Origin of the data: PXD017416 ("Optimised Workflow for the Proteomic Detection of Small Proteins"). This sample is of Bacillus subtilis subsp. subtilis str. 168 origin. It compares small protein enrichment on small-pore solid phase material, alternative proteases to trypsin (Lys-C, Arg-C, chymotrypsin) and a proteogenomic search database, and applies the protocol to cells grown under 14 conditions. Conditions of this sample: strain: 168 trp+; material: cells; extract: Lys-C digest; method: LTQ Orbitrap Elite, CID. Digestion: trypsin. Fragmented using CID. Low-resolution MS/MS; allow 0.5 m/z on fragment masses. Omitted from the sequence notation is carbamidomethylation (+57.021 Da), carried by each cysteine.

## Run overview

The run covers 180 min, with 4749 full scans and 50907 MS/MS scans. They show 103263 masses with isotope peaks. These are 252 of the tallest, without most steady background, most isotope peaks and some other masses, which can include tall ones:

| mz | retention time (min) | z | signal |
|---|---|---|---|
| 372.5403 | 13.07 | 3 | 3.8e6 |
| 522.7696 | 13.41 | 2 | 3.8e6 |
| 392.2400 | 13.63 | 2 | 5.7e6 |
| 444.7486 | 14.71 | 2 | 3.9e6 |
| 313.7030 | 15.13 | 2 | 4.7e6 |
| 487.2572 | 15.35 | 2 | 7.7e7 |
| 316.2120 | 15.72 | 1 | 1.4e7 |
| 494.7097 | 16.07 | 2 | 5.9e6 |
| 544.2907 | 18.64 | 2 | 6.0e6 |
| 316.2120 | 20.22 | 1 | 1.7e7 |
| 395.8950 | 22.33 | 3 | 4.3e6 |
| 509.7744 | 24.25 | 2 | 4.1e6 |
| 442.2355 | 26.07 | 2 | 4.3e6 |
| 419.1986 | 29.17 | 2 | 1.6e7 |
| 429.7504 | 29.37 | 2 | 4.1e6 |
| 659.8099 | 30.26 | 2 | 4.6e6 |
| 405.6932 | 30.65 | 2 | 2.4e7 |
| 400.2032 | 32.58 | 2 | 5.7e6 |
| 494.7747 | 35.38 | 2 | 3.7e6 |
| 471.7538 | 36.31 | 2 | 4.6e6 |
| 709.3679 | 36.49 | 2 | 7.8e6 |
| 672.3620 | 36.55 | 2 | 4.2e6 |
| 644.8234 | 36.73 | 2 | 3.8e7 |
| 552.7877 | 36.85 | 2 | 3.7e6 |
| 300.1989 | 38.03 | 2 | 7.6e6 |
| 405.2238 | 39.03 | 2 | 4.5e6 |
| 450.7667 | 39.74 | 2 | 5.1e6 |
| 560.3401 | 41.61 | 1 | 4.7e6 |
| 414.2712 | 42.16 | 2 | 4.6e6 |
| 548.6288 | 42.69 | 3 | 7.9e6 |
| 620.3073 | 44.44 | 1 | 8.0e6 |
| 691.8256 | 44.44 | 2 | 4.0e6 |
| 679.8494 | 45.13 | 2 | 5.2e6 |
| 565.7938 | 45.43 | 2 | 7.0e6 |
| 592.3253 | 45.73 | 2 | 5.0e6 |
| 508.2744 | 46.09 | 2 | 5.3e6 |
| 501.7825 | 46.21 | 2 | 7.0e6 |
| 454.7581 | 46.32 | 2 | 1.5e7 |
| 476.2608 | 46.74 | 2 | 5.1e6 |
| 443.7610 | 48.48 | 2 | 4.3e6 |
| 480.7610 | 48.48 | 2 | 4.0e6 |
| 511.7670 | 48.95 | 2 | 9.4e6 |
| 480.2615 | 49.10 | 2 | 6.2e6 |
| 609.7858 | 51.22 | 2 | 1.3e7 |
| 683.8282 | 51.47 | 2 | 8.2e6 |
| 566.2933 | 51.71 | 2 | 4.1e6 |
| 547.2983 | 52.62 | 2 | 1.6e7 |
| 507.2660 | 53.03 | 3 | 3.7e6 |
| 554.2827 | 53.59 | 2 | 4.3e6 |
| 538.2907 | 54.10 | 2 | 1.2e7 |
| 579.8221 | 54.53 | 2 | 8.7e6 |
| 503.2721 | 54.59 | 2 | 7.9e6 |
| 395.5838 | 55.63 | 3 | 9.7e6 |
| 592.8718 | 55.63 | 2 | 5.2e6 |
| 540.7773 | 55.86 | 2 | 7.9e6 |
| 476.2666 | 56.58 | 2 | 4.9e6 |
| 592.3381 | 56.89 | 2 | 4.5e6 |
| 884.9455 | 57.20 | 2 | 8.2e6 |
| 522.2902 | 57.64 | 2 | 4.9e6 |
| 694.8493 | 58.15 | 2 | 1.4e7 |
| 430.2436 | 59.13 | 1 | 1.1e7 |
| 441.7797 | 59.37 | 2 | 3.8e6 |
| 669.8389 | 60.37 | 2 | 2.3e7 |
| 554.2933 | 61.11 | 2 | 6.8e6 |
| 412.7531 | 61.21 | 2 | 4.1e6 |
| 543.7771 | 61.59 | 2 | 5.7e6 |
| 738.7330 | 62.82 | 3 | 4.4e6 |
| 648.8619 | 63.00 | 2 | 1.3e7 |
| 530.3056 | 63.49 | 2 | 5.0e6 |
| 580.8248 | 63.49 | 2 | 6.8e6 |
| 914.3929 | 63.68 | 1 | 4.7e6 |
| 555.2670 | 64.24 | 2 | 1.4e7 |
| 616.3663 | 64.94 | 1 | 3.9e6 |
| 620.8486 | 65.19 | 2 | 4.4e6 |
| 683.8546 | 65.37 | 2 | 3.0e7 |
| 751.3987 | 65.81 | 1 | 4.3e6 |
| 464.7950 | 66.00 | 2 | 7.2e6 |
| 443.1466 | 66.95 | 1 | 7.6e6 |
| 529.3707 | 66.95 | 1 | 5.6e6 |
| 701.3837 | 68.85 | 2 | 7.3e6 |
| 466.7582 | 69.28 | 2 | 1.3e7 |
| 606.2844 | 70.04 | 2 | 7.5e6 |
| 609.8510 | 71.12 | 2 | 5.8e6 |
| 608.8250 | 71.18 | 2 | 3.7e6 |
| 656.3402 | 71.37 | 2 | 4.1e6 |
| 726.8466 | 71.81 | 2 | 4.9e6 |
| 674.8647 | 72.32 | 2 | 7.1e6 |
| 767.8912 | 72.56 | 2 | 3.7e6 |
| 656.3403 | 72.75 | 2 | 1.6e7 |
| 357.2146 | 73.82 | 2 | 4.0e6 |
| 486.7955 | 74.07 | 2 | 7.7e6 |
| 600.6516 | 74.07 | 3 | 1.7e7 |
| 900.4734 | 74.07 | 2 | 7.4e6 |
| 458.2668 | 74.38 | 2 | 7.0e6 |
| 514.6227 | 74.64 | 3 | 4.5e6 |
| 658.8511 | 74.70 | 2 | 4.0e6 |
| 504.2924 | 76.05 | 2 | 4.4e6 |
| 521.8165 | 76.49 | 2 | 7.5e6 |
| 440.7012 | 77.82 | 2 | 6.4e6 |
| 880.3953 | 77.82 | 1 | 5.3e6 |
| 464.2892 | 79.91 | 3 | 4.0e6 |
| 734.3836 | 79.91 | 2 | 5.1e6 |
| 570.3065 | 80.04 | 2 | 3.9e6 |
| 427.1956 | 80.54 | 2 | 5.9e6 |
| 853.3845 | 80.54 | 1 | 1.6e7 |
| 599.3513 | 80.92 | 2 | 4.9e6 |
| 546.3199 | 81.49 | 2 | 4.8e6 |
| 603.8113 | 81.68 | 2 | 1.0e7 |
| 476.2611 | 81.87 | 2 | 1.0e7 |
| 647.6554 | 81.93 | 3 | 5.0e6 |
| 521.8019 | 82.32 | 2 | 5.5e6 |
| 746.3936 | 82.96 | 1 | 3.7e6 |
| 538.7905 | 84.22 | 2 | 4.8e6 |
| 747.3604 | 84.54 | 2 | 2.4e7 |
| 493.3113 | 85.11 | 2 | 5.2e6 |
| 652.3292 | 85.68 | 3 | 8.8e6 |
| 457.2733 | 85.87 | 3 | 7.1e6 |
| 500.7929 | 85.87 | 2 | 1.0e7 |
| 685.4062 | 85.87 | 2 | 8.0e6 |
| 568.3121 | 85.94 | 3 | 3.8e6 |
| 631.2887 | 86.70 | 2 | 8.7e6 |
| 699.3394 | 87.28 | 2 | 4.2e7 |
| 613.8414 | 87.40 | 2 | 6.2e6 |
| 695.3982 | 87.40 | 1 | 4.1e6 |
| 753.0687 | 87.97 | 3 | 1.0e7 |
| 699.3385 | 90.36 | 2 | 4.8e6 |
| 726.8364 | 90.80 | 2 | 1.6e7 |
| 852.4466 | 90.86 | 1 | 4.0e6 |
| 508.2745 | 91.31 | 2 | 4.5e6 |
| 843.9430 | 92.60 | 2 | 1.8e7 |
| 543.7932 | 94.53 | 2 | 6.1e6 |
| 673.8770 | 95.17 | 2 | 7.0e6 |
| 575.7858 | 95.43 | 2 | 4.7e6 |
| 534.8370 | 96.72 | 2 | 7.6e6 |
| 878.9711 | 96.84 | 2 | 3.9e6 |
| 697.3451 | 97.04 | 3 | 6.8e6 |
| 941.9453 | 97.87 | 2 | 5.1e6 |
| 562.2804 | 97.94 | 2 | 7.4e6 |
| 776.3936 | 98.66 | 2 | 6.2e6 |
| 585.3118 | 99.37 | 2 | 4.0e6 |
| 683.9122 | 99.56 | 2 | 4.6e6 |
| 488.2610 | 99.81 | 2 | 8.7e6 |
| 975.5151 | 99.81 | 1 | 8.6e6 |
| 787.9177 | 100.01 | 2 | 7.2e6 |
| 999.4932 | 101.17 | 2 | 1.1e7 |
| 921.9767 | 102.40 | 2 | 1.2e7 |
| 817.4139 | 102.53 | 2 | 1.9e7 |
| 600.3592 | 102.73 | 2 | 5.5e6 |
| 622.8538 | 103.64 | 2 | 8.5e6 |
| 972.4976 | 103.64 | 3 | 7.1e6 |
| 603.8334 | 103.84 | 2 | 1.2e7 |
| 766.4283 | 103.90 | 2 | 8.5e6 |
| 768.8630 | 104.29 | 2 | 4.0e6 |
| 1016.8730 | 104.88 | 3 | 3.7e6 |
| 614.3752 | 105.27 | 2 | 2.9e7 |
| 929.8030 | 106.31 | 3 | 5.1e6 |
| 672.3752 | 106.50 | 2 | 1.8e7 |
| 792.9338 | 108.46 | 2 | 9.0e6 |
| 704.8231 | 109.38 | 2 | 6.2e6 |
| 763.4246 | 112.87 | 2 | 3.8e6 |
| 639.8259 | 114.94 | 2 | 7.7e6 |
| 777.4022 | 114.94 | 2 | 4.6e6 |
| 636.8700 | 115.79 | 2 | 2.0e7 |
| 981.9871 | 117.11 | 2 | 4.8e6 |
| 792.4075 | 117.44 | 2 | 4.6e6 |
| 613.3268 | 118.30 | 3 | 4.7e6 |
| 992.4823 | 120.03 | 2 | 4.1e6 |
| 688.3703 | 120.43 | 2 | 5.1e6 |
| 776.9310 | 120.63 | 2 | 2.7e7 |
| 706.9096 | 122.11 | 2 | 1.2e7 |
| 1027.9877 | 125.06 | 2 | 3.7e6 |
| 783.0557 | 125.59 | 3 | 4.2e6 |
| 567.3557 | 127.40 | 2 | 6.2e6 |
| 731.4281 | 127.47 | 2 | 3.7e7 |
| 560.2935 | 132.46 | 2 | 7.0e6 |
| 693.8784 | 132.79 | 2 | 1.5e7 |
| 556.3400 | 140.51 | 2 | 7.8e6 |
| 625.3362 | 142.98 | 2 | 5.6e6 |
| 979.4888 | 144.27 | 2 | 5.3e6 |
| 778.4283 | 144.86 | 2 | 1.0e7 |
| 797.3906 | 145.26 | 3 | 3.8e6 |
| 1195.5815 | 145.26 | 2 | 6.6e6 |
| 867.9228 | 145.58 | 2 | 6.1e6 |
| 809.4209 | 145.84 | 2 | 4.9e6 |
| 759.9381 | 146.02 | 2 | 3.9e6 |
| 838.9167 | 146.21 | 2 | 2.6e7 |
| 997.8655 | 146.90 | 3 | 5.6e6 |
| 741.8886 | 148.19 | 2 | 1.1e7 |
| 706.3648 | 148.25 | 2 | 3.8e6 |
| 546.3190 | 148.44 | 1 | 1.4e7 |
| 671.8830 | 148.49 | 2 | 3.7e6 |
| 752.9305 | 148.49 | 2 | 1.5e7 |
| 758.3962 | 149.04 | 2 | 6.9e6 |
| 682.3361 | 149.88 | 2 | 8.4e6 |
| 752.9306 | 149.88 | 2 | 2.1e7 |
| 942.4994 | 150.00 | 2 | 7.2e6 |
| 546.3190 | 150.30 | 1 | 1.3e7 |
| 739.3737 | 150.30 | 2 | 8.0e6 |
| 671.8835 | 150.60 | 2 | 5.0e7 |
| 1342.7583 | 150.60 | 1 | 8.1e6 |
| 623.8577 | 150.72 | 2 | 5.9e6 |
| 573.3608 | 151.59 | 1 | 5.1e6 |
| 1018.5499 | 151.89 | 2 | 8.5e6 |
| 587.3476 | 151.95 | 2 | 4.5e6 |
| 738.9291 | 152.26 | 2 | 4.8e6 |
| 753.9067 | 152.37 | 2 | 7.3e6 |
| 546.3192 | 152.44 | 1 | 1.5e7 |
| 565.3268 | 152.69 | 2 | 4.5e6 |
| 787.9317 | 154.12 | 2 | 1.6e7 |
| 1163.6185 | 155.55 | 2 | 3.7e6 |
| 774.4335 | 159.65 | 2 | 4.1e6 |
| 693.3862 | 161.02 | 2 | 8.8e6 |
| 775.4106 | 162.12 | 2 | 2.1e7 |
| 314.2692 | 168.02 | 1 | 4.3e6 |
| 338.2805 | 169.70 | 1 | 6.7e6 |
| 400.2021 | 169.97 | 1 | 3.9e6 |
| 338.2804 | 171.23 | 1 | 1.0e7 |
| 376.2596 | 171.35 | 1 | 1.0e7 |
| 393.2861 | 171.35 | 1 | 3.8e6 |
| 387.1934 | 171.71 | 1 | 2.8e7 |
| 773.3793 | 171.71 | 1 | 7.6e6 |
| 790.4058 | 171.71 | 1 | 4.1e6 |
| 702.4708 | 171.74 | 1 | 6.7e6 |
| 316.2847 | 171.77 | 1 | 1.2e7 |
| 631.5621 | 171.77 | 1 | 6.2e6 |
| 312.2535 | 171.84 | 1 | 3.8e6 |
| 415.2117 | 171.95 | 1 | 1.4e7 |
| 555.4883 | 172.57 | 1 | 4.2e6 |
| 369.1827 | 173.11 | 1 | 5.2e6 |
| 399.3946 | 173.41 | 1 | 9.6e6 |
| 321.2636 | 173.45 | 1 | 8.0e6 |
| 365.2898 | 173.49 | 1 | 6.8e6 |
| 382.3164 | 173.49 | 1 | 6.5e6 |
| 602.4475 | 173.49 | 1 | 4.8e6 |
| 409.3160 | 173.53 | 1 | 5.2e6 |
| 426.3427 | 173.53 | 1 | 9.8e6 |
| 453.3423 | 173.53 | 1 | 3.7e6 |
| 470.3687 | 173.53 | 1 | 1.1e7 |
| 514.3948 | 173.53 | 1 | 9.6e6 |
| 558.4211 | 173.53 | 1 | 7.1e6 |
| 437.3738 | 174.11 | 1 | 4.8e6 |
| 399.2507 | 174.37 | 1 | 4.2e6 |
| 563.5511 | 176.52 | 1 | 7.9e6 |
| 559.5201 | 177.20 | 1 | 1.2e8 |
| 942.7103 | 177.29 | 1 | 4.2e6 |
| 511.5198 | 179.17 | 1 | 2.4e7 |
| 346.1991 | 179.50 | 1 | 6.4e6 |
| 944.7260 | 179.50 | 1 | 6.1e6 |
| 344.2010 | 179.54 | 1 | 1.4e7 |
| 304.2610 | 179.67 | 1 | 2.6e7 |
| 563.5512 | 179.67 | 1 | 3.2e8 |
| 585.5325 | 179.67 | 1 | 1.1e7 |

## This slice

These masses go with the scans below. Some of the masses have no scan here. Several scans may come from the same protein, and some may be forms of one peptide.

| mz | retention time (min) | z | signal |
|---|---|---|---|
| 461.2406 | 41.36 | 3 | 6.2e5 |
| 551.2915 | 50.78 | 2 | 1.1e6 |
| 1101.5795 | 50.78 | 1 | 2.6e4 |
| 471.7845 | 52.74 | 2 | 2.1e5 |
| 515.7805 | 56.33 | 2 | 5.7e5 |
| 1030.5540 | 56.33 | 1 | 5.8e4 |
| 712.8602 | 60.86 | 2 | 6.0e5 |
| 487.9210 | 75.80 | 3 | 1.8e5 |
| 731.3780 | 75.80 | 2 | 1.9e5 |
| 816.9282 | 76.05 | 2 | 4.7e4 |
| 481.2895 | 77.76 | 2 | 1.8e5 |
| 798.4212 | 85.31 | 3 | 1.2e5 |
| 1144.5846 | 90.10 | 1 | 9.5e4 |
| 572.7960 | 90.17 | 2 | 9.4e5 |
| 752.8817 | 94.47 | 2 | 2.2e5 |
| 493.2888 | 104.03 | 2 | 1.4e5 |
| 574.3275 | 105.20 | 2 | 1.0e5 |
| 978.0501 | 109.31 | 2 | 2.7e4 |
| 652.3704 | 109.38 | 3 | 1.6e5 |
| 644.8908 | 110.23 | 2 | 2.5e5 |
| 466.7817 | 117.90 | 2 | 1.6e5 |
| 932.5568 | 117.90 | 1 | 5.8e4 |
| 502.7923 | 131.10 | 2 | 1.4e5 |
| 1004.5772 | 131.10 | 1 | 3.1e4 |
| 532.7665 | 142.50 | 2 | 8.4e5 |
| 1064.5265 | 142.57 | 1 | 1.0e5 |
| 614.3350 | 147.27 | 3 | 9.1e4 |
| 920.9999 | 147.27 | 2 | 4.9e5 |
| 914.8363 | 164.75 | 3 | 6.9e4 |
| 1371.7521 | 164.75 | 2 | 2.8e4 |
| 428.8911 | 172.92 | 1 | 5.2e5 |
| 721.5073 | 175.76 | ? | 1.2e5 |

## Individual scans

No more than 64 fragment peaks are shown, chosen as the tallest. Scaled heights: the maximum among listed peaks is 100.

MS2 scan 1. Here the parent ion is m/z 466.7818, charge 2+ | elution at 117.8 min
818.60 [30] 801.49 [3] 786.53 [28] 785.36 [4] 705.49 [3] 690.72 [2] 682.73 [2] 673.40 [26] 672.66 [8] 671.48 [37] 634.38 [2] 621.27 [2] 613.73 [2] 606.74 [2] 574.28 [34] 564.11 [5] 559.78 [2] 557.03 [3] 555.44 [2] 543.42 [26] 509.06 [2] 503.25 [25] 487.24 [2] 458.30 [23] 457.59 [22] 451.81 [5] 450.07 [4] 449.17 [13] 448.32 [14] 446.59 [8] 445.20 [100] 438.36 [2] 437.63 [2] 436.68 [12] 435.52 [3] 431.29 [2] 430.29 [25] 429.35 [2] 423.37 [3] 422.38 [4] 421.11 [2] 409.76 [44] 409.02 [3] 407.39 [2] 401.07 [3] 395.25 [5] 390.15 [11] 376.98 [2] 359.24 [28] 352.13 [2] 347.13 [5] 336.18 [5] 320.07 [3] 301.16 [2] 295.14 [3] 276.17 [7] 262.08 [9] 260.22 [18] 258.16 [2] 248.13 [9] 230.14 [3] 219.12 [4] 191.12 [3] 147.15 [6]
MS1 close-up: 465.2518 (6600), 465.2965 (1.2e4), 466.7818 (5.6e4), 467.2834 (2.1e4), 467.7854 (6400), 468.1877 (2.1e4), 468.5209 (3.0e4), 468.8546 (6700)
Interpreted peaks: 147.15 = y1, 260.22 = y2, 359.24 = y3, 430.29 = y4, 543.42 = y5, 671.48 = y6, 818.60 = y7, 409.76 = y7²⁺, 262.08 = b2, 390.15 = b3, 503.25 = b4, 574.28 = b5, 673.40 = b6, 786.53 = b7, 801.49 = y7-NH3, 457.59 = parent-H2O²⁺, 431.29 = y4 isotope, 672.66 = y6 isotope
Proposed sequence: (+43.01)-AFQLAVLK
Match probability: 90%
From: Uncharacterized protein YtxK (ytxK, P37876)

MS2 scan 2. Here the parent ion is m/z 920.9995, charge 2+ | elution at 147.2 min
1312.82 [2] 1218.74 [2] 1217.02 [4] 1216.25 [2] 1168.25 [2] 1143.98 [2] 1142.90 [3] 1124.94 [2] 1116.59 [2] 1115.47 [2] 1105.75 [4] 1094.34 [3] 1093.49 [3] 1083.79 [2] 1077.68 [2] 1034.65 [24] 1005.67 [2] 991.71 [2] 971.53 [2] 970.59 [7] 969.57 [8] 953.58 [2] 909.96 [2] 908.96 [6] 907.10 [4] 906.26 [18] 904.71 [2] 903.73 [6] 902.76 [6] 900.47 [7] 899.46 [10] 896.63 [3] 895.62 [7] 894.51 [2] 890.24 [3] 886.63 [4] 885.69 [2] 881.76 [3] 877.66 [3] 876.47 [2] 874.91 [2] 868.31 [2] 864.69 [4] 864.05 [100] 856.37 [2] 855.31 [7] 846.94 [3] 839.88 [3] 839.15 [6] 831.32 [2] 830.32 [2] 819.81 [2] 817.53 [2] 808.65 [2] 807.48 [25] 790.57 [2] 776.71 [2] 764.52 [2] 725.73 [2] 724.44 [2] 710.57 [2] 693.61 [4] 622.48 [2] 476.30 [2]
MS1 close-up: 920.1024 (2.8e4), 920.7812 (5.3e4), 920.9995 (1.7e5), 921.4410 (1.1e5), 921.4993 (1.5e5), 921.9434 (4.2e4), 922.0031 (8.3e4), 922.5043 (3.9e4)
Interpreted peaks: no assignments
Proposed sequence: unassigned

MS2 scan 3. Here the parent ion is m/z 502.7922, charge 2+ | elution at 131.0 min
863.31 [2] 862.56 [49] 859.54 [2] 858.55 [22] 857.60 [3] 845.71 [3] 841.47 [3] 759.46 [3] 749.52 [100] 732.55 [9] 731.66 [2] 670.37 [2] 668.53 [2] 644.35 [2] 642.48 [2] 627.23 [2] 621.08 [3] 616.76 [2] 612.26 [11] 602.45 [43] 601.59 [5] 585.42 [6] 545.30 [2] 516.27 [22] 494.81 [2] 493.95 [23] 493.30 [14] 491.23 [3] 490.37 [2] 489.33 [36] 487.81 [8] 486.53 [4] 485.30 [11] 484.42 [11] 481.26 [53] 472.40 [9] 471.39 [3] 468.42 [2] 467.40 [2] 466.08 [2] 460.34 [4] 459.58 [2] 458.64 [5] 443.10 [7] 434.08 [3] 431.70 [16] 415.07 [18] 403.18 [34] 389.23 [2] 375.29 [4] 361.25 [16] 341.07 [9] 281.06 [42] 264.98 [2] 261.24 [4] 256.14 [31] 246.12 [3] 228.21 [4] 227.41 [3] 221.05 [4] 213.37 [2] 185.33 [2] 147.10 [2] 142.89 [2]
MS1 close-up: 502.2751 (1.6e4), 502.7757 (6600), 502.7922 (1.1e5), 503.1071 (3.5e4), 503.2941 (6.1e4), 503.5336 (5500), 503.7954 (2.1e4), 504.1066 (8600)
Interpreted peaks: 147.10 = y1, 246.12 = y2, 361.25 = y3, 489.33 = y4, 602.45 = y5, 749.52 = y6, 862.56 = y7, 431.70 = y7²⁺, 256.14 = b2, 403.18 = b3, 516.27 = b4, 644.35 = b5, 759.46 = b6, 858.55 = b7, 471.39 = y4-H2O, 585.42 = y5-NH3, 841.47 = b7-NH3, 493.95 = parent-H2O²⁺, 490.37 = y4 isotope, 859.54 = b7 isotope
Proposed sequence: (+43.01)-VIFLQDVK
Match probability: 85%
From: Large ribosomal subunit protein bL9 (rplI, P37437)

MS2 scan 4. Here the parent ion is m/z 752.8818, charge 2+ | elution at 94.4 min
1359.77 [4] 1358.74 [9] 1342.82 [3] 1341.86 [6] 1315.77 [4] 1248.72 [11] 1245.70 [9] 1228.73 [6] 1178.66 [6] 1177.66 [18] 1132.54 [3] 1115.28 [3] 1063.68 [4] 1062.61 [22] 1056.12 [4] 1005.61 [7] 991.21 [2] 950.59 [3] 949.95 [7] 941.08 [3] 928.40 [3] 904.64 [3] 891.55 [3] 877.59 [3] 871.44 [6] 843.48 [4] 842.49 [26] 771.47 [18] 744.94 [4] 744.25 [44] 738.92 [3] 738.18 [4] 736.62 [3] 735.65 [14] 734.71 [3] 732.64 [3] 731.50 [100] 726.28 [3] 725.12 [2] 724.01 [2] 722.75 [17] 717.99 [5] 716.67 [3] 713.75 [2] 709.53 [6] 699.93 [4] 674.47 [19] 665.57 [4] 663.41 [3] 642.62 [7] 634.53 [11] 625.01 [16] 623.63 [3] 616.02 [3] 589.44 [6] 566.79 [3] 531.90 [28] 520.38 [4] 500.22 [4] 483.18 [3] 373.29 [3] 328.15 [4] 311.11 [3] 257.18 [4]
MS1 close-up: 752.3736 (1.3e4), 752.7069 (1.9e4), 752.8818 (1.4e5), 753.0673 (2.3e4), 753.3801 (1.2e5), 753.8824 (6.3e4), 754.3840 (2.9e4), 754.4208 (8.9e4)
Interpreted peaks: 373.29 = y3, 520.38 = y4, 634.53 = y5, 771.47 = y6, 842.49 = y7, 1005.61 = y8, 1062.61 = y9, 531.90 = y9²⁺, 1177.66 = y10, 589.44 = y10²⁺, 1248.72 = y11, 625.01 = y11²⁺, 674.47 = y12²⁺, 257.18 = b2, 328.15 = b3, 500.22 = b5, 663.41 = b6, 871.44 = b8, 1132.54 = b10, 1245.70 = b11, 1358.74 = b12, 311.11 = b3-NH3, 483.18 = b5-NH3, 744.25 = parent-H2O²⁺, 1063.68 = y9 isotope, 1178.66 = y10 isotope, 1359.77 = b12 isotope
Proposed sequence: (+43.01)-NVADGYAHNFLIK
Match probability: 85%
From: Large ribosomal subunit protein bL9 (rplI, P37437)

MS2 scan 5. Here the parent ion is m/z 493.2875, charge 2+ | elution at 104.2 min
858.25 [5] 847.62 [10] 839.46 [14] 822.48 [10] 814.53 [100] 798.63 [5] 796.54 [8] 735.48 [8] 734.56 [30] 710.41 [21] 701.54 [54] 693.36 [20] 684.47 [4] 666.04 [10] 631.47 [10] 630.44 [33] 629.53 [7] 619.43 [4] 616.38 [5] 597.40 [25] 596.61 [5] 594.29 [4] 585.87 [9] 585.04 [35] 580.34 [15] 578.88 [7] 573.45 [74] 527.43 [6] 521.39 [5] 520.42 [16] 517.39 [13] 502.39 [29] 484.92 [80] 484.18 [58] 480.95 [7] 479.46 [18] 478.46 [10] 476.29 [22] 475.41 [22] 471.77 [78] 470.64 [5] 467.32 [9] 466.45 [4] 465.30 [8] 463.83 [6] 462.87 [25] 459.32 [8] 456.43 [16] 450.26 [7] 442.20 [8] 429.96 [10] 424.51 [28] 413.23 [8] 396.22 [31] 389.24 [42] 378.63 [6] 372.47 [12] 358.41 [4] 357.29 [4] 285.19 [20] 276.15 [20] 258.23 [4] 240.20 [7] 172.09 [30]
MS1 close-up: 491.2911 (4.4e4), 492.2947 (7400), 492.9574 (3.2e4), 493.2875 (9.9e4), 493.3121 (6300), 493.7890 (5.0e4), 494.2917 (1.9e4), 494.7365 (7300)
Interpreted peaks: 276.15 = y2, 389.24 = y3, 502.39 = y4, 573.45 = y5, 701.54 = y6, 814.53 = y7, 172.09 = b1, 285.19 = b2, 413.23 = b3, 597.40 = b5, 710.41 = b6, 839.46 = b7, 258.23 = y2-H2O, 684.47 = y6-NH3, 796.54 = y7-H2O, 396.22 = b3-NH3, 467.32 = b4-NH3, 580.34 = b5-NH3, 693.36 = b6-NH3, 822.48 = b7-NH3
Proposed sequence: (+43.01)-QLQALLEK
Match probability: 90%
From: Uncharacterized protein YtxK (ytxK, P37876)

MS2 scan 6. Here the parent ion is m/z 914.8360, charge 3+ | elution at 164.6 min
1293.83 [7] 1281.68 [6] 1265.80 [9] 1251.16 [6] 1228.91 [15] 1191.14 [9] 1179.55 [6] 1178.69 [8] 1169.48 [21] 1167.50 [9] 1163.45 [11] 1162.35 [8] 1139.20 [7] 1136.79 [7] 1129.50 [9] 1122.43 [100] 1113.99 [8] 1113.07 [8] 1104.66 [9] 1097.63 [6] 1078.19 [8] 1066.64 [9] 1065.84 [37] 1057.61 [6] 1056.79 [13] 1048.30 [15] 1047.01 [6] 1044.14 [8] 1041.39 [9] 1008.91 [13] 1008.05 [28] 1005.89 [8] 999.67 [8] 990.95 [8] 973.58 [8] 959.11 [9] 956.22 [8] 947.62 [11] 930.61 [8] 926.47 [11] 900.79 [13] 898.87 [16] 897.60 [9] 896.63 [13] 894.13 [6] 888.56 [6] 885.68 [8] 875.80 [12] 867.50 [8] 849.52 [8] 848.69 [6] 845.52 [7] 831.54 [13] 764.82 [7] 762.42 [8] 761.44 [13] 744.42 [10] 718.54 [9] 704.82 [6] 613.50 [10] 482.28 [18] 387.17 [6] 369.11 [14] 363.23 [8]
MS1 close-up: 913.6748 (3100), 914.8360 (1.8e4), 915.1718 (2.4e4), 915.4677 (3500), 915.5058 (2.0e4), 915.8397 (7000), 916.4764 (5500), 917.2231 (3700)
Interpreted peaks: 363.23 = y3, 718.54 = y6, 831.54 = y7, 930.61 = y8, 1178.69 = y10, 867.50 = y16²⁺, 1008.05 = y19²⁺, 1065.84 = y20²⁺, 1122.43 = y21²⁺, 387.17 = b3, 613.50 = b5, 896.63 = b8, 1191.14 = b22²⁺, 1056.79 = y20-H2O²⁺, 947.62 = b18-H2O²⁺, 897.60 = b8 isotope, 1179.55 = y10 isotope
Proposed sequence: (+43.01)-ELTILDPALGTGNLLFTVLNQLSEK
Match probability: 90%
From: Uncharacterized protein YtxK (ytxK, P37876)

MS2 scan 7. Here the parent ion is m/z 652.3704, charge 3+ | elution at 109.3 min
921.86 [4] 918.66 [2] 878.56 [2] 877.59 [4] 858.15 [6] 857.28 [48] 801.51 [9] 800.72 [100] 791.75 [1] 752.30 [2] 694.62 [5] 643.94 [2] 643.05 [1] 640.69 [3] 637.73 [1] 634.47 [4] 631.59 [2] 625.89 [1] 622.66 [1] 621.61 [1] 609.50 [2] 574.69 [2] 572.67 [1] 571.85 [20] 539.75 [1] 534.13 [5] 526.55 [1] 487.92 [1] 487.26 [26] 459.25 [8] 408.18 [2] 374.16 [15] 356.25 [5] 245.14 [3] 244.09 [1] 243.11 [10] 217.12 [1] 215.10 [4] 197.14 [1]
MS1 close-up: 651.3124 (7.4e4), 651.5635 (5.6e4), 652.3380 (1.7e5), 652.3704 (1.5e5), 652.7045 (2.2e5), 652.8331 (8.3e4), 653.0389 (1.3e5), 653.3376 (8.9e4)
Interpreted peaks: 694.62 = y13²⁺, 800.72 = y15²⁺, 534.13 = y15³⁺, 857.28 = y16²⁺, 571.85 = y16³⁺, 921.86 = y17²⁺, 243.11 = b2, 356.25 = b3, 215.10 = a2, 487.26 = y9-NH3²⁺ or y9-H2O²⁺
Proposed sequence: LELPDGIRALGYTNVPVK
Match probability: 90%
From: Large ribosomal subunit protein bL9 (rplI, P37437)

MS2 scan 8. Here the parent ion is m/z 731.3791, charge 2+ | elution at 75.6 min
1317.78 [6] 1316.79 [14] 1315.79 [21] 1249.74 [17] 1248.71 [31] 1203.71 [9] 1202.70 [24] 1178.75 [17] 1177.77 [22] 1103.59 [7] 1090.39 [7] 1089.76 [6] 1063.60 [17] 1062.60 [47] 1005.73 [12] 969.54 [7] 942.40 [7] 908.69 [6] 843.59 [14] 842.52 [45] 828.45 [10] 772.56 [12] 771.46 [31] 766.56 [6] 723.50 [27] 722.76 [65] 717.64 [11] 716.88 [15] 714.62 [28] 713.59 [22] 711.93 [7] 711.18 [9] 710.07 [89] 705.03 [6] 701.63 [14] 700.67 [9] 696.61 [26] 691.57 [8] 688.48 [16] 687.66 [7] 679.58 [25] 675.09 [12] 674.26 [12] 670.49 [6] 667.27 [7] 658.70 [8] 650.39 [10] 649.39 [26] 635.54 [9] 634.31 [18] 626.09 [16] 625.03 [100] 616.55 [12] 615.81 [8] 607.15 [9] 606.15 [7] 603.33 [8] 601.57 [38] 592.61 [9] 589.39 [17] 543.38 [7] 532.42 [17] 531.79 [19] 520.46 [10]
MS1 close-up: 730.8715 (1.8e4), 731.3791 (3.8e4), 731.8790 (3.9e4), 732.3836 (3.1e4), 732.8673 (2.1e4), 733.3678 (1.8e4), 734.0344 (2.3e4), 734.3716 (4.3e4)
Against scan 4, this peptide measures about 43.01 Da lighter. The peaks in common include that scan's y7, y8, y9, y9²⁺, y10, y10²⁺, y11 and y11²⁺. Moved by the same mass: that scan's b8 to 828.45, b10 to 1089.76, b11 to 1202.70, b12 to 1315.79.
Interpreted peaks: 520.46 = y4, 634.31 = y5, 771.46 = y6, 842.52 = y7, 1005.73 = y8, 1062.60 = y9, 531.79 = y9²⁺, 1177.77 = y10, 589.39 = y10²⁺, 1248.71 = y11, 625.03 = y11²⁺, 691.57 = b7, 828.45 = b8, 942.40 = b9, 1089.76 = b10, 1202.70 = b11, 1315.79 = b12, 603.33 = b6-NH3, 674.26 = b7-NH3 or y12²⁺, 722.76 = parent-H2O²⁺, 772.56 = y6 isotope, 843.59 = y7 isotope, 1063.60 = y9 isotope, 1178.75 = y10 isotope, 1203.71 = b11 isotope, 1249.74 = y11 isotope, 1316.79 = b12 isotope
Proposed sequence: NVADGYAHNFLIK
Match probability: 99%
From: Large ribosomal subunit protein bL9 (rplI, P37437)

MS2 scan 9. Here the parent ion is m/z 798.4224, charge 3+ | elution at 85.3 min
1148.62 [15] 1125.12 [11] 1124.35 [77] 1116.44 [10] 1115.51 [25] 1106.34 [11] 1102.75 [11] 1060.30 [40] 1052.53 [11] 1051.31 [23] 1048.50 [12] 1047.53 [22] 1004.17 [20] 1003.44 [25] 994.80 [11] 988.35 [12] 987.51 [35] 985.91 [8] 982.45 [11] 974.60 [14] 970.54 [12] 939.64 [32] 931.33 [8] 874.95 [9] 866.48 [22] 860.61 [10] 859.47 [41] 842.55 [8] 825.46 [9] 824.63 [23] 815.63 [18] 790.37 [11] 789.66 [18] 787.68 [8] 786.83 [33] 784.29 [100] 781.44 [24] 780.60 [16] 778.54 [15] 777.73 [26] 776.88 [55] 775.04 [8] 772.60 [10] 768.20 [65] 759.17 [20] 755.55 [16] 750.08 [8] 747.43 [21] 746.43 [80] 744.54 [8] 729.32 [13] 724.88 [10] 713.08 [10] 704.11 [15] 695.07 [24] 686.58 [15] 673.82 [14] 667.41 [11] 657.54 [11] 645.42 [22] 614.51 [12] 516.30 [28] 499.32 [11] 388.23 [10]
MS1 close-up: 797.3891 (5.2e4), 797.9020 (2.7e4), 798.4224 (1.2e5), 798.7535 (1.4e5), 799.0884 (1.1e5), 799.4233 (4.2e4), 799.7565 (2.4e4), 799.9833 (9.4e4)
Interpreted peaks: 388.23 = y3, 516.30 = y4, 645.42 = y5, 746.43 = y6, 859.47 = y7, 987.51 = y8, 673.82 = y11²⁺, 1047.53 = b11, 1148.62 = b12, 704.11 = b14²⁺, 768.20 = b15²⁺, 824.63 = b16²⁺, 874.95 = b17²⁺, 939.64 = b18²⁺, 1060.30 = b20²⁺, 1124.35 = b21²⁺, 499.32 = y4-NH3, 970.54 = y8-NH3, 744.54 = y20-H2O³⁺, 1003.44 = b19²⁺ or y17²⁺, 747.43 = y6 isotope, 860.61 = y7 isotope, 988.35 = y8 isotope, 1048.50 = b11 isotope
Proposed sequence: SGEGGRLFGSVTSK(+43.01)QITEQLQK
Match probability: 85%
From: Large ribosomal subunit protein bL9 (rplI, P37437)

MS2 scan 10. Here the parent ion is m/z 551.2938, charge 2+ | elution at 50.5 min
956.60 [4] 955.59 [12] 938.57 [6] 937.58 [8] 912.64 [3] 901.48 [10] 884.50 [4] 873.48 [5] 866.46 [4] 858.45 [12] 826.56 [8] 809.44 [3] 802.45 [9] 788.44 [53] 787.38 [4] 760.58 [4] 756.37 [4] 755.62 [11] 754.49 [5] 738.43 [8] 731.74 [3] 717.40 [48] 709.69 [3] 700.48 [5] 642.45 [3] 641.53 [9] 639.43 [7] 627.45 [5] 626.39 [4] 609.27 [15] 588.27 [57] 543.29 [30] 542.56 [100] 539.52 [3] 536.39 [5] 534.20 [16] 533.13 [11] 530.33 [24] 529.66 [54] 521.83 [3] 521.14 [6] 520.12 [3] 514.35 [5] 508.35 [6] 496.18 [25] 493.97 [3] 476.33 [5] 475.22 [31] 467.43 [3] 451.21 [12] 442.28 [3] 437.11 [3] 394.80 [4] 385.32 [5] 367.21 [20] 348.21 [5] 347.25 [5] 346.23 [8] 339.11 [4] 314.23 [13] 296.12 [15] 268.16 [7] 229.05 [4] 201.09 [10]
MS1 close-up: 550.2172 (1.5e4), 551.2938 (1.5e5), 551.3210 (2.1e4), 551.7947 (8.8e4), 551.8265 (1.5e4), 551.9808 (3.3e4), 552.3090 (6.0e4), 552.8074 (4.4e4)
Interpreted peaks: 346.23 = y3, 475.22 = y4, 588.27 = y5, 717.40 = y6, 788.44 = y7, 394.80 = y7²⁺, 901.48 = y8, 451.21 = y8²⁺, 201.09 = b2, 314.23 = b3, 385.32 = b4, 514.35 = b5, 627.45 = b6, 756.37 = b7, 296.12 = b3-H2O, 367.21 = b4-H2O, 496.18 = b5-H2O, 609.27 = b6-H2O, 738.43 = b7-H2O, 866.46 = b8-H2O, 955.59 = b9 or y9-NH3, 542.56 = parent-H2O²⁺, 476.33 = y4 isotope
Proposed sequence: EAIAELEQAK
Match probability: 99%
From: Large ribosomal subunit protein bL9 (rplI, P37437)

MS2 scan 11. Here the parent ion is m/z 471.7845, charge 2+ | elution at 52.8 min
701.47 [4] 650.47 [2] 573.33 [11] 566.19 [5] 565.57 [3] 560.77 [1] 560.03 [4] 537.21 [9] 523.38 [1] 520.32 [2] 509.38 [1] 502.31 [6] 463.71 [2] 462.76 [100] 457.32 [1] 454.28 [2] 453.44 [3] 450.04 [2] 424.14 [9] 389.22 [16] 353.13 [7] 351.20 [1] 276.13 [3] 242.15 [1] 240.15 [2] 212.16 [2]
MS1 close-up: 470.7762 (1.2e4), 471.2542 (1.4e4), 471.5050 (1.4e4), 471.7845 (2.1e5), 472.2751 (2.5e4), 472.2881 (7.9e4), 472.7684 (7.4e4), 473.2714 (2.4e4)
Relative to scan 5, the neutral mass is about 43.01 Da lighter. Shared peaks include that scan's y2, y3, y4, y5 and y6. Shifted by that mass: that scan's b2 to 242.15.
Interpreted peaks: 276.13 = y2, 389.22 = y3, 502.31 = y4, 573.33 = y5, 701.47 = y6, 242.15 = b2, 353.13 = b3-NH3, 424.14 = b4-NH3, 537.21 = b5-NH3, 650.47 = b6-NH3, 462.76 = parent-H2O²⁺
Proposed sequence: QLQALLEK
Match probability: 99%
From: Uncharacterized protein YtxK (ytxK, P37876)

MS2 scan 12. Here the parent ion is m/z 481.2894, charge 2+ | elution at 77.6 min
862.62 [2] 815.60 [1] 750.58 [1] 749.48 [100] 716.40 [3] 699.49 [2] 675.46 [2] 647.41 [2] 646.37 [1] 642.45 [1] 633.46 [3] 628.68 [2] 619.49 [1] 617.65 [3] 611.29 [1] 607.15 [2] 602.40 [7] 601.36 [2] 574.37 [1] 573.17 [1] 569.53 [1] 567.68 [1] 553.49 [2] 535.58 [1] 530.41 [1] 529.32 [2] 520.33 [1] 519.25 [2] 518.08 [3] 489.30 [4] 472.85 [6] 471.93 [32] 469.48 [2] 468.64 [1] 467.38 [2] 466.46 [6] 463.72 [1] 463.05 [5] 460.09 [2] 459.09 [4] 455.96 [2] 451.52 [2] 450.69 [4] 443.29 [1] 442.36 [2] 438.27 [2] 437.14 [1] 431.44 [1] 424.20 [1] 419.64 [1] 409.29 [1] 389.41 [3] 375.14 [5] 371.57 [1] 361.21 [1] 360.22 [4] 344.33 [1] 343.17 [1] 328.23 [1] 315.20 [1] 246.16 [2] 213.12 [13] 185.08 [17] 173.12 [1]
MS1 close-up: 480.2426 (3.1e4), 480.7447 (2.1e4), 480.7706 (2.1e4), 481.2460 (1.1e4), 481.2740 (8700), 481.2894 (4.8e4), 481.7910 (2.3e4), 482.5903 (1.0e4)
Compared with scan 3, the neutral mass is about 43.01 Da lighter. The peaks in common include that scan's y2, y4, y5 and y6. Moved by the same mass: that scan's b2 to 213.12, b3 to 360.22, b6 to 716.40.
Interpreted peaks: 246.16 = y2, 489.30 = y4, 602.40 = y5, 749.48 = y6, 375.14 = y6²⁺, 213.12 = b2, 360.22 = b3, 716.40 = b6, 185.08 = a2, 471.93 = parent-H2O²⁺, 750.58 = y6 isotope
Proposed sequence: VIFLQDVK
Match probability: 99%
From: Large ribosomal subunit protein bL9 (rplI, P37437)

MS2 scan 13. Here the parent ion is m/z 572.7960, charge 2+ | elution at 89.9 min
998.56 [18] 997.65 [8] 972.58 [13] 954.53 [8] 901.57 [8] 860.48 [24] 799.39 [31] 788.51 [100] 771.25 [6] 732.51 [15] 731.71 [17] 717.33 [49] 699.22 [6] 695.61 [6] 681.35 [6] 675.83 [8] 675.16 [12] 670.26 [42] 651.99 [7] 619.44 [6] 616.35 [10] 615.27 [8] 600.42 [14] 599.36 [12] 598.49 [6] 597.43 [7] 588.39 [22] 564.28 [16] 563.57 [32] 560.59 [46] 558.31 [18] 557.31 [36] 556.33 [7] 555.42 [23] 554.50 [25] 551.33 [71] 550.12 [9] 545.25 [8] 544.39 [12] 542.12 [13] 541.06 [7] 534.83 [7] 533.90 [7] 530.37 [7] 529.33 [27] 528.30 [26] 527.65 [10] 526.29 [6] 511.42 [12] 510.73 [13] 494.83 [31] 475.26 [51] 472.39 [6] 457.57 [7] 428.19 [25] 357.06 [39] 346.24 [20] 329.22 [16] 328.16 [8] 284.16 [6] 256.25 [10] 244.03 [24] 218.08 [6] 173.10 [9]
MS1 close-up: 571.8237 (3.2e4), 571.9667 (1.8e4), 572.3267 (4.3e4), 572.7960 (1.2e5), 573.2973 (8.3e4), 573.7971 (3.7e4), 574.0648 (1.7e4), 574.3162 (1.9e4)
Against scan 10, this peptide measures about 43.00 Da heavier. The peaks in common include that scan's y3, y4, y5, y6, y7 and y8. Shifted by that mass: scan 10's b2 to 244.03, b3 to 357.06, b4 to 428.19, b5 to 557.31, b6 to 670.26.
Interpreted peaks: 218.08 = y2, 346.24 = y3, 475.26 = y4, 588.39 = y5, 717.33 = y6, 788.51 = y7, 901.57 = y8, 972.58 = y9, 173.10 = b1, 244.03 = b2, 357.06 = b3, 428.19 = b4, 557.31 = b5, 670.26 = b6, 799.39 = b7, 998.56 = b9, 328.16 = y3-H2O, 954.53 = y9-H2O, 329.22 = a3 or y3-NH3, 563.57 = parent-H2O²⁺
Proposed sequence: (+43.01)-EAIAELEQAK
Match probability: 90%
From: Large ribosomal subunit protein bL9 (rplI, P37437)

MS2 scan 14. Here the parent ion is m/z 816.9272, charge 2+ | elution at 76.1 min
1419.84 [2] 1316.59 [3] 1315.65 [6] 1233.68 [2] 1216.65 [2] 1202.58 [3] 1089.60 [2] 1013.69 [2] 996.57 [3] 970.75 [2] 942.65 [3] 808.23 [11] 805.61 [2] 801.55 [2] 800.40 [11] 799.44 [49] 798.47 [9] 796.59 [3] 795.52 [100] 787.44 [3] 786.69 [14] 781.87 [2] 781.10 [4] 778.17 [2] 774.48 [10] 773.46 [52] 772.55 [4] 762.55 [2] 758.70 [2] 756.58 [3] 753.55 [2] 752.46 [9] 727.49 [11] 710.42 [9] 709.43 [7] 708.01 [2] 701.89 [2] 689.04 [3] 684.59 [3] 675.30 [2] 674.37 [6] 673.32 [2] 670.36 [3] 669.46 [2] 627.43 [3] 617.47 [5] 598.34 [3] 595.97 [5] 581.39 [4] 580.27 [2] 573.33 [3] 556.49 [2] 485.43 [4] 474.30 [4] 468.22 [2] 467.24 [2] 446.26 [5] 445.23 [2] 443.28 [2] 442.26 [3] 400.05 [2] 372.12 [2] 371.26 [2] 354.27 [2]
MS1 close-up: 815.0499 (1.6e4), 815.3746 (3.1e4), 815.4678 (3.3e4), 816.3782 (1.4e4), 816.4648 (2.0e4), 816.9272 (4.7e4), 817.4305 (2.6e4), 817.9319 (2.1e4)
Interpreted peaks: 1013.69 = y8, 1233.68 = y10, 617.47 = y10²⁺, 710.42 = y12²⁺, 1089.60 = b10, 1202.58 = b11, 1315.65 = b12, 787.44 = y6-H2O, 996.57 = y8-NH3, 372.12 = a4, 808.23 = parent-H2O²⁺, 1316.59 = b12 isotope
Proposed sequence: NVADGYAHNFLIK(+43.01)K
Match probability: 30%
Next best: NVADGYAHNFLIKK(+43.01) (confidence 10%)
The site of the modification is ambiguous.
From: Large ribosomal subunit protein bL9 (rplI, P37437), if the peptide is right

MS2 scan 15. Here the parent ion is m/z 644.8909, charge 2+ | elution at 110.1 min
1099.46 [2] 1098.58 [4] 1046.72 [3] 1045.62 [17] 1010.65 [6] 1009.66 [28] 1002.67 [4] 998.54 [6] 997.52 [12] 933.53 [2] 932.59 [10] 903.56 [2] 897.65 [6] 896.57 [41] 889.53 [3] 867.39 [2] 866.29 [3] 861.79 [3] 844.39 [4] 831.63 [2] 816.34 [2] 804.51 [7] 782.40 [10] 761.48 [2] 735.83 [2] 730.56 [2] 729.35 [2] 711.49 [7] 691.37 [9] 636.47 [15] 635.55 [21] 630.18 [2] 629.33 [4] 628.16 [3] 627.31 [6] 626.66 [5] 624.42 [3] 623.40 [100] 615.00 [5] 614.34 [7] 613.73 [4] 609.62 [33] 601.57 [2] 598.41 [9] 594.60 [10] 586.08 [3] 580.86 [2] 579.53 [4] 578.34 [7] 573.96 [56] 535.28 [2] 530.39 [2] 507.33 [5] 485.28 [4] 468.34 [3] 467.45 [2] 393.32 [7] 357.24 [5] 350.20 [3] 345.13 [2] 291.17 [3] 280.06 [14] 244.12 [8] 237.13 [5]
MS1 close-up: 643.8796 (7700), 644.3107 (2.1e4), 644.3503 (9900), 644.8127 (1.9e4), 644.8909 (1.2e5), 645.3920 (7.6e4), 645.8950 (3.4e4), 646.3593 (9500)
Interpreted peaks: 244.12 = y2, 357.24 = y3, 485.28 = y4, 598.41 = y5, 711.49 = y6, 782.40 = y7, 896.57 = y8, 1009.66 = y9, 573.96 = y10²⁺, 280.06 = b2, 393.32 = b3, 507.33 = b4, 578.34 = b5, 691.37 = b6, 804.51 = b7, 932.59 = b8, 1045.62 = b9, 468.34 = y4-NH3, 897.65 = y8 isotope, 933.53 = b8 isotope, 1010.65 = y9 isotope, 1046.72 = b9 isotope
Proposed sequence: (+43.01)-VHINALLQLPK
Match probability: 85%
From: Uncharacterized protein YtxK (ytxK, P37876)

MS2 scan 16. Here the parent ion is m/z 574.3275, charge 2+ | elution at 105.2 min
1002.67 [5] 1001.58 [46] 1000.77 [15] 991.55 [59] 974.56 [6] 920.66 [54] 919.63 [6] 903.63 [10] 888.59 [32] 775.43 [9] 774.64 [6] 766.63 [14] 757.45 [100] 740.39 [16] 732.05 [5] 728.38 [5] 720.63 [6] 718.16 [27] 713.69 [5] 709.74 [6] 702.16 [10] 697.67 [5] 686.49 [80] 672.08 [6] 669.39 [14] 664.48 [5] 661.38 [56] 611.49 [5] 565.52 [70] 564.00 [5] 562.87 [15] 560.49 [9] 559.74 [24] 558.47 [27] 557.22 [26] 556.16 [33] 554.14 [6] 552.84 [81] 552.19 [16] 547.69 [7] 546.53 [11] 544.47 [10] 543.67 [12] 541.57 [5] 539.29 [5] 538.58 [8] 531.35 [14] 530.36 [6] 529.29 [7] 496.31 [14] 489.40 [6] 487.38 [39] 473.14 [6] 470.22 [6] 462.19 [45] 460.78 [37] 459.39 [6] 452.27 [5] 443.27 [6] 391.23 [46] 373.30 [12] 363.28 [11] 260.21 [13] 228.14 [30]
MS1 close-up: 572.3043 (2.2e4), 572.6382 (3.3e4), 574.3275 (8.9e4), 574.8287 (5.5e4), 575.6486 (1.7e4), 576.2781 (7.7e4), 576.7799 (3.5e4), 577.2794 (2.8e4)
Interpreted peaks: 260.21 = y2, 373.30 = y3, 487.38 = y4, 558.47 = y5, 686.49 = y6, 757.45 = y7, 920.66 = y8, 460.78 = y8²⁺, 991.55 = y9, 496.31 = y9²⁺, 228.14 = b2, 391.23 = b3, 462.19 = b4, 661.38 = b6, 775.43 = b7, 888.59 = b8, 1001.58 = b9, 669.39 = y6-NH3, 740.39 = y7-NH3, 903.63 = y8-NH3, 974.56 = y9-NH3, 363.28 = a3, 565.52 = parent-H2O²⁺, 1002.67 = b9 isotope
Proposed sequence: (+43.01)-IAYAQANLLK
Match probability: 90%
From: Uncharacterized protein YtxK (ytxK, P37876)

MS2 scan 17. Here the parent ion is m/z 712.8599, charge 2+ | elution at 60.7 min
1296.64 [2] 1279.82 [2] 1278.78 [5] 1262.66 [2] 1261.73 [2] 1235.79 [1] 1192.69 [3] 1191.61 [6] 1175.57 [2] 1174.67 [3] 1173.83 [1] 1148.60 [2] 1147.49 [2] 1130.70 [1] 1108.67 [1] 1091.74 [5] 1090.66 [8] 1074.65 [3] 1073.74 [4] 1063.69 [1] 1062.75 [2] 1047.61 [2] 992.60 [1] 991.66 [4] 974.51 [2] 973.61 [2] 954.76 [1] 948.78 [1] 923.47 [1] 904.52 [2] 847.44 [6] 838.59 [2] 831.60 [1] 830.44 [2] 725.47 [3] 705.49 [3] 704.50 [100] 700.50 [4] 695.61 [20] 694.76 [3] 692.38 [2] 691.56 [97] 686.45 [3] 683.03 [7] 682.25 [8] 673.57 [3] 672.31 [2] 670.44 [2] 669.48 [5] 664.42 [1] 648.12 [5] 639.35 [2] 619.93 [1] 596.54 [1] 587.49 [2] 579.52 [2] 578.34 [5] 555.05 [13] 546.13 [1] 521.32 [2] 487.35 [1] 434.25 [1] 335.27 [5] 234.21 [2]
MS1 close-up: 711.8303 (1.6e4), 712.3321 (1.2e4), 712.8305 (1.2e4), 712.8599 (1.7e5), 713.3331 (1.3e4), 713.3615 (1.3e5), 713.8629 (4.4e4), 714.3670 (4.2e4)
Interpreted peaks: 335.27 = y3, 578.34 = y6, 725.47 = y7, 555.05 = y11²⁺, 648.12 = y13²⁺, 700.50 = b7, 847.44 = b8, 991.66 = b10, 1090.66 = b11, 1191.61 = b12, 1278.78 = b13, 830.44 = b8-NH3, 974.51 = b10-NH3, 1073.74 = b11-NH3, 1174.67 = b12-NH3, 1261.73 = b13-NH3, 579.52 = y6 isotope, 831.60 = b8-NH3 isotope, 992.60 = b10 isotope, 1074.65 = b11-NH3 isotope, 1175.57 = b12-NH3 isotope, 1192.69 = b12 isotope, 1262.66 = b13-NH3 isotope, 1279.82 = b13 isotope
Proposed sequence: (+43.01)-SGEGGRLFGSVTSK
Match probability: 85%
From: Large ribosomal subunit protein bL9 (rplI, P37437)

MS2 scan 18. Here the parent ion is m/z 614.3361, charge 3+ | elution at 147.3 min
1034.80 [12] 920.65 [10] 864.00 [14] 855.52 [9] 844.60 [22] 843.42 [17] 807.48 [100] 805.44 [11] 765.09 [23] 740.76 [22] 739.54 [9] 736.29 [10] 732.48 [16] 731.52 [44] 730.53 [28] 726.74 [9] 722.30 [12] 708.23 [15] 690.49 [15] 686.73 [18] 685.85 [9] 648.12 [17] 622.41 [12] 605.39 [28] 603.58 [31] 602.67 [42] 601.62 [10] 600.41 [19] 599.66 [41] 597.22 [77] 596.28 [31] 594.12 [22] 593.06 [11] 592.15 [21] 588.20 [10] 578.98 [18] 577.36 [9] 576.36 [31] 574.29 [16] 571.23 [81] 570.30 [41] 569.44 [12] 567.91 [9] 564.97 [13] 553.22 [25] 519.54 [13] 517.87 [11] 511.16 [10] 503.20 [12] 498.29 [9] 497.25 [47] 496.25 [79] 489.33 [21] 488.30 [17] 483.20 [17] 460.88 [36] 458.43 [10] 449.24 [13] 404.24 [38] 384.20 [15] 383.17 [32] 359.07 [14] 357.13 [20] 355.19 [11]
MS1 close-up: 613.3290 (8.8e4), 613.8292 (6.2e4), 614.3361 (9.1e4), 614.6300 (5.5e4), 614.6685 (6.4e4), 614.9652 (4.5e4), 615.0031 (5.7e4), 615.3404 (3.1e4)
Interpreted peaks: no assignments
Proposed sequence: no confident match

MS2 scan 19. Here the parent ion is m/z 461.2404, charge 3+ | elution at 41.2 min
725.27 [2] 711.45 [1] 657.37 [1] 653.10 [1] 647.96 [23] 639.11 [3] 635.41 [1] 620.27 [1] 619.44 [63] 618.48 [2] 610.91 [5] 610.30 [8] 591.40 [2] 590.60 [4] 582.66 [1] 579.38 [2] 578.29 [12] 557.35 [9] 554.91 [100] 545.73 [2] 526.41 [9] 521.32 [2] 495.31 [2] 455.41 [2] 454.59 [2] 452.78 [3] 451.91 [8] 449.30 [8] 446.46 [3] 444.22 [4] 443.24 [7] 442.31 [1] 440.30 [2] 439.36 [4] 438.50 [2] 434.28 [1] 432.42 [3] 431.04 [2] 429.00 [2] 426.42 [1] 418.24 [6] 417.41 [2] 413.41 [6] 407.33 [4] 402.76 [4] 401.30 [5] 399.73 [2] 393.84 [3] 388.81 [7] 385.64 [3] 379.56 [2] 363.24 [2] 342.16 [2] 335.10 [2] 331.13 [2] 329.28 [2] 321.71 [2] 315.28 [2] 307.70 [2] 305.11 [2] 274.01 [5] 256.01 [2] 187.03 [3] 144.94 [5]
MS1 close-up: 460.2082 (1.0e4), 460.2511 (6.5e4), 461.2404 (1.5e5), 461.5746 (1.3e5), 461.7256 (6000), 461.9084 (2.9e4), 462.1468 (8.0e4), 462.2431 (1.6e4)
Relative to scan 17, this peptide measures about 43.01 Da lighter. Recurring here: scan 17's y6, y11²⁺ and y13²⁺.
Interpreted peaks: 578.29 = y6, 363.24 = y7²⁺, 526.41 = y10²⁺, 554.91 = y11²⁺, 619.44 = y12²⁺, 647.96 = y13²⁺, 144.94 = b2, 274.01 = b3, 402.76 = b8²⁺, 256.01 = b3-H2O, 579.38 = y6 isotope
Proposed sequence: SGEGGRLFGSVTSK
Match probability: 99%
From: Large ribosomal subunit protein bL9 (rplI, P37437)

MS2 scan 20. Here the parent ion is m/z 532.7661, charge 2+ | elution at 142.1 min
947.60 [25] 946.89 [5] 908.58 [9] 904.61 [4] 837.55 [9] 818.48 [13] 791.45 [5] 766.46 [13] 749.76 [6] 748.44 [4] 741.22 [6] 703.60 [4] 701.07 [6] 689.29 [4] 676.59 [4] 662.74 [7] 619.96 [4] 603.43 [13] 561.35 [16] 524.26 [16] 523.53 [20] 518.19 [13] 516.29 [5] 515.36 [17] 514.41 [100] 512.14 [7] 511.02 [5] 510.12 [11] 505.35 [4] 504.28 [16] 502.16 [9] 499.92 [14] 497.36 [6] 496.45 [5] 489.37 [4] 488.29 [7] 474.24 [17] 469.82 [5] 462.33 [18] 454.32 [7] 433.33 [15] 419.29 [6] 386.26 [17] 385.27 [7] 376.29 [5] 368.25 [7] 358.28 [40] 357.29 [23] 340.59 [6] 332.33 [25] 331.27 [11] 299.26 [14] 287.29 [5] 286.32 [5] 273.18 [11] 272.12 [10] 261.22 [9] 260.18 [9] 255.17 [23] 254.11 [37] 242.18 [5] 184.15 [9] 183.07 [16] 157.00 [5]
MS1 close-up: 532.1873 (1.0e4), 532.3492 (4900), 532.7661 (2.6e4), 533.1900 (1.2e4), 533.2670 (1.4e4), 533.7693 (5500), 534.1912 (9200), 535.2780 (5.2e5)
Interpreted peaks: 376.29 = y3, 504.28 = y4, 603.43 = y5, 766.46 = y6, 837.55 = y7, 908.58 = y8, 299.26 = b3, 462.33 = b4, 561.35 = b5, 818.48 = b7, 947.60 = b8, 358.28 = y3-H2O, 748.44 = y6-H2O, 505.35 = y4 isotope
Proposed sequence: (+43.01)-LAAYVQEEV
Match probability: 90%
From: HPr-like protein Crh (crh, O06976)

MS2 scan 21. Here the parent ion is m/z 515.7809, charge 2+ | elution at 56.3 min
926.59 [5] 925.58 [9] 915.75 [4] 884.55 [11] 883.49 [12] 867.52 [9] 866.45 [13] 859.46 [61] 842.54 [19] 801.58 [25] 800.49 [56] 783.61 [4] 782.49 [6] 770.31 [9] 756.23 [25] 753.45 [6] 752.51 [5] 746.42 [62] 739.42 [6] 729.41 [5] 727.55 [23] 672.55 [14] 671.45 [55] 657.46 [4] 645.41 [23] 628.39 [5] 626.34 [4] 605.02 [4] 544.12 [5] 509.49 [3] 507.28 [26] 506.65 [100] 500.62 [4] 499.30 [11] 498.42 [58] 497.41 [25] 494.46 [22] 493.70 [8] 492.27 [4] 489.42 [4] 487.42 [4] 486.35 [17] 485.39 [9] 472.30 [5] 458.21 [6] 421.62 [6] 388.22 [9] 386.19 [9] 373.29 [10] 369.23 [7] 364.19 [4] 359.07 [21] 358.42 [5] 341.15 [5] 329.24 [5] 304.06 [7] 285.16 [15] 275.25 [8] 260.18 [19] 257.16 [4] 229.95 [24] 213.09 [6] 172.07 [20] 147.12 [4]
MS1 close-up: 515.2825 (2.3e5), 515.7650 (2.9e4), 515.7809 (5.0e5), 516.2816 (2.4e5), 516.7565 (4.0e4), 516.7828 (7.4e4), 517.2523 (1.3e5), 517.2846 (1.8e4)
Compared with scan 9, the neutral mass is about 1362.70 Da lighter. Recurring here: that scan's y3, y5, y6 and y7.
Interpreted peaks: 147.12 = y1, 275.25 = y2, 388.22 = y3, 645.41 = y5, 746.42 = y6, 859.46 = y7, 172.07 = b1, 285.16 = b2, 386.19 = b3, 628.39 = y5-NH3, 729.41 = y6-NH3, 842.54 = y7-NH3, 369.23 = b3-NH3, 626.34 = b5-NH3, 739.42 = b6-NH3, 866.45 = b7-H2O, 506.65 = parent-H2O²⁺
Proposed sequence: (+43.01)-QITEQLQK
Match probability: 85%
From: Large ribosomal subunit protein bL9 (rplI, P37437)

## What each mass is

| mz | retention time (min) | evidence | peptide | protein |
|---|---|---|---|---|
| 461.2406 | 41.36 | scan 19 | SGEGGRLFGSVTSK | rplI |
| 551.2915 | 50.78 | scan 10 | EAIAELEQAK | rplI |
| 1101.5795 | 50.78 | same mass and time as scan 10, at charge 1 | EAIAELEQAK | rplI |
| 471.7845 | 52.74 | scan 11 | QLQALLEK | ytxK |
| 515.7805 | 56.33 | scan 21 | (+43.01)-QITEQLQK | rplI |
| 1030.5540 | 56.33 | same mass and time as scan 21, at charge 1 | (+43.01)-QITEQLQK | rplI |
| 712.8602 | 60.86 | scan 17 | (+43.01)-SGEGGRLFGSVTSK | rplI |
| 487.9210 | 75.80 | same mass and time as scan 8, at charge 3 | NVADGYAHNFLIK | rplI |
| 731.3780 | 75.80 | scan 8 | NVADGYAHNFLIK | rplI |
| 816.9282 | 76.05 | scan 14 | NVADGYAHNFLIK(+43.01)K (only a guess) | rplI, if the peptide is right |
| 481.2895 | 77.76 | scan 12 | VIFLQDVK | rplI |
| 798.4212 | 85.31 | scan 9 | SGEGGRLFGSVTSK(+43.01)QITEQLQK | rplI |
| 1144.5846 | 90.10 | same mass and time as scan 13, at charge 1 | (+43.01)-EAIAELEQAK | rplI |
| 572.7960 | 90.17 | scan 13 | (+43.01)-EAIAELEQAK | rplI |
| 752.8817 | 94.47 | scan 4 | (+43.01)-NVADGYAHNFLIK | rplI |
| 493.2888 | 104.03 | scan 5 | (+43.01)-QLQALLEK | ytxK |
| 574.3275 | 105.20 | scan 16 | (+43.01)-IAYAQANLLK | ytxK |
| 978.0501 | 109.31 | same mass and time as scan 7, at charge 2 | LELPDGIRALGYTNVPVK | rplI |
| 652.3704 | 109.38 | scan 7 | LELPDGIRALGYTNVPVK | rplI |
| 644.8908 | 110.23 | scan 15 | (+43.01)-VHINALLQLPK | ytxK |
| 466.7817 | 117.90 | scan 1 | (+43.01)-AFQLAVLK | ytxK |
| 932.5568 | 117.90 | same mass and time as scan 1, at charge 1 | (+43.01)-AFQLAVLK | ytxK |
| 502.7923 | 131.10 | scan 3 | (+43.01)-VIFLQDVK | rplI |
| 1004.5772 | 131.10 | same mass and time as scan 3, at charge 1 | (+43.01)-VIFLQDVK | rplI |
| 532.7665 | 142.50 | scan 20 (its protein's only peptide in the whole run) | (+43.01)-LAAYVQEEV | crh (rests on one peptide) |
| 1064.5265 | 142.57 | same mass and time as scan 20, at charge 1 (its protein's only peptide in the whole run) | (+43.01)-LAAYVQEEV | crh (rests on one peptide) |
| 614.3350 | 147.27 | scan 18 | unlabelled | - |
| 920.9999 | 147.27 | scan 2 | unlabelled | - |
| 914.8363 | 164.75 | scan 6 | (+43.01)-ELTILDPALGTGNLLFTVLNQLSEK | ytxK |
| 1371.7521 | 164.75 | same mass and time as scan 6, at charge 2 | (+43.01)-ELTILDPALGTGNLLFTVLNQLSEK | ytxK |
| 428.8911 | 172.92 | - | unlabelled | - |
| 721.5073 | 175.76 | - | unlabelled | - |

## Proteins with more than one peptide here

- Scans 1, 5, 6, 11, 15 and 16: 5 peptides of Uncharacterized protein YtxK (ytxK, P37876). These scans cover residues 57-64, 78-85, 119-143, 159-168 and 262-272 of its 329 residues.
- Scans 3, 4, 7, 8, 9, 10, 12, 13, 17, 19 and 21: 7 peptides of Large ribosomal subunit protein bL9 (rplI, P37437). These scans cover residues 3-10, 20-32, 57-66, 83-104 and 115-132 of its 149 residues. Scan 14 may belong here too.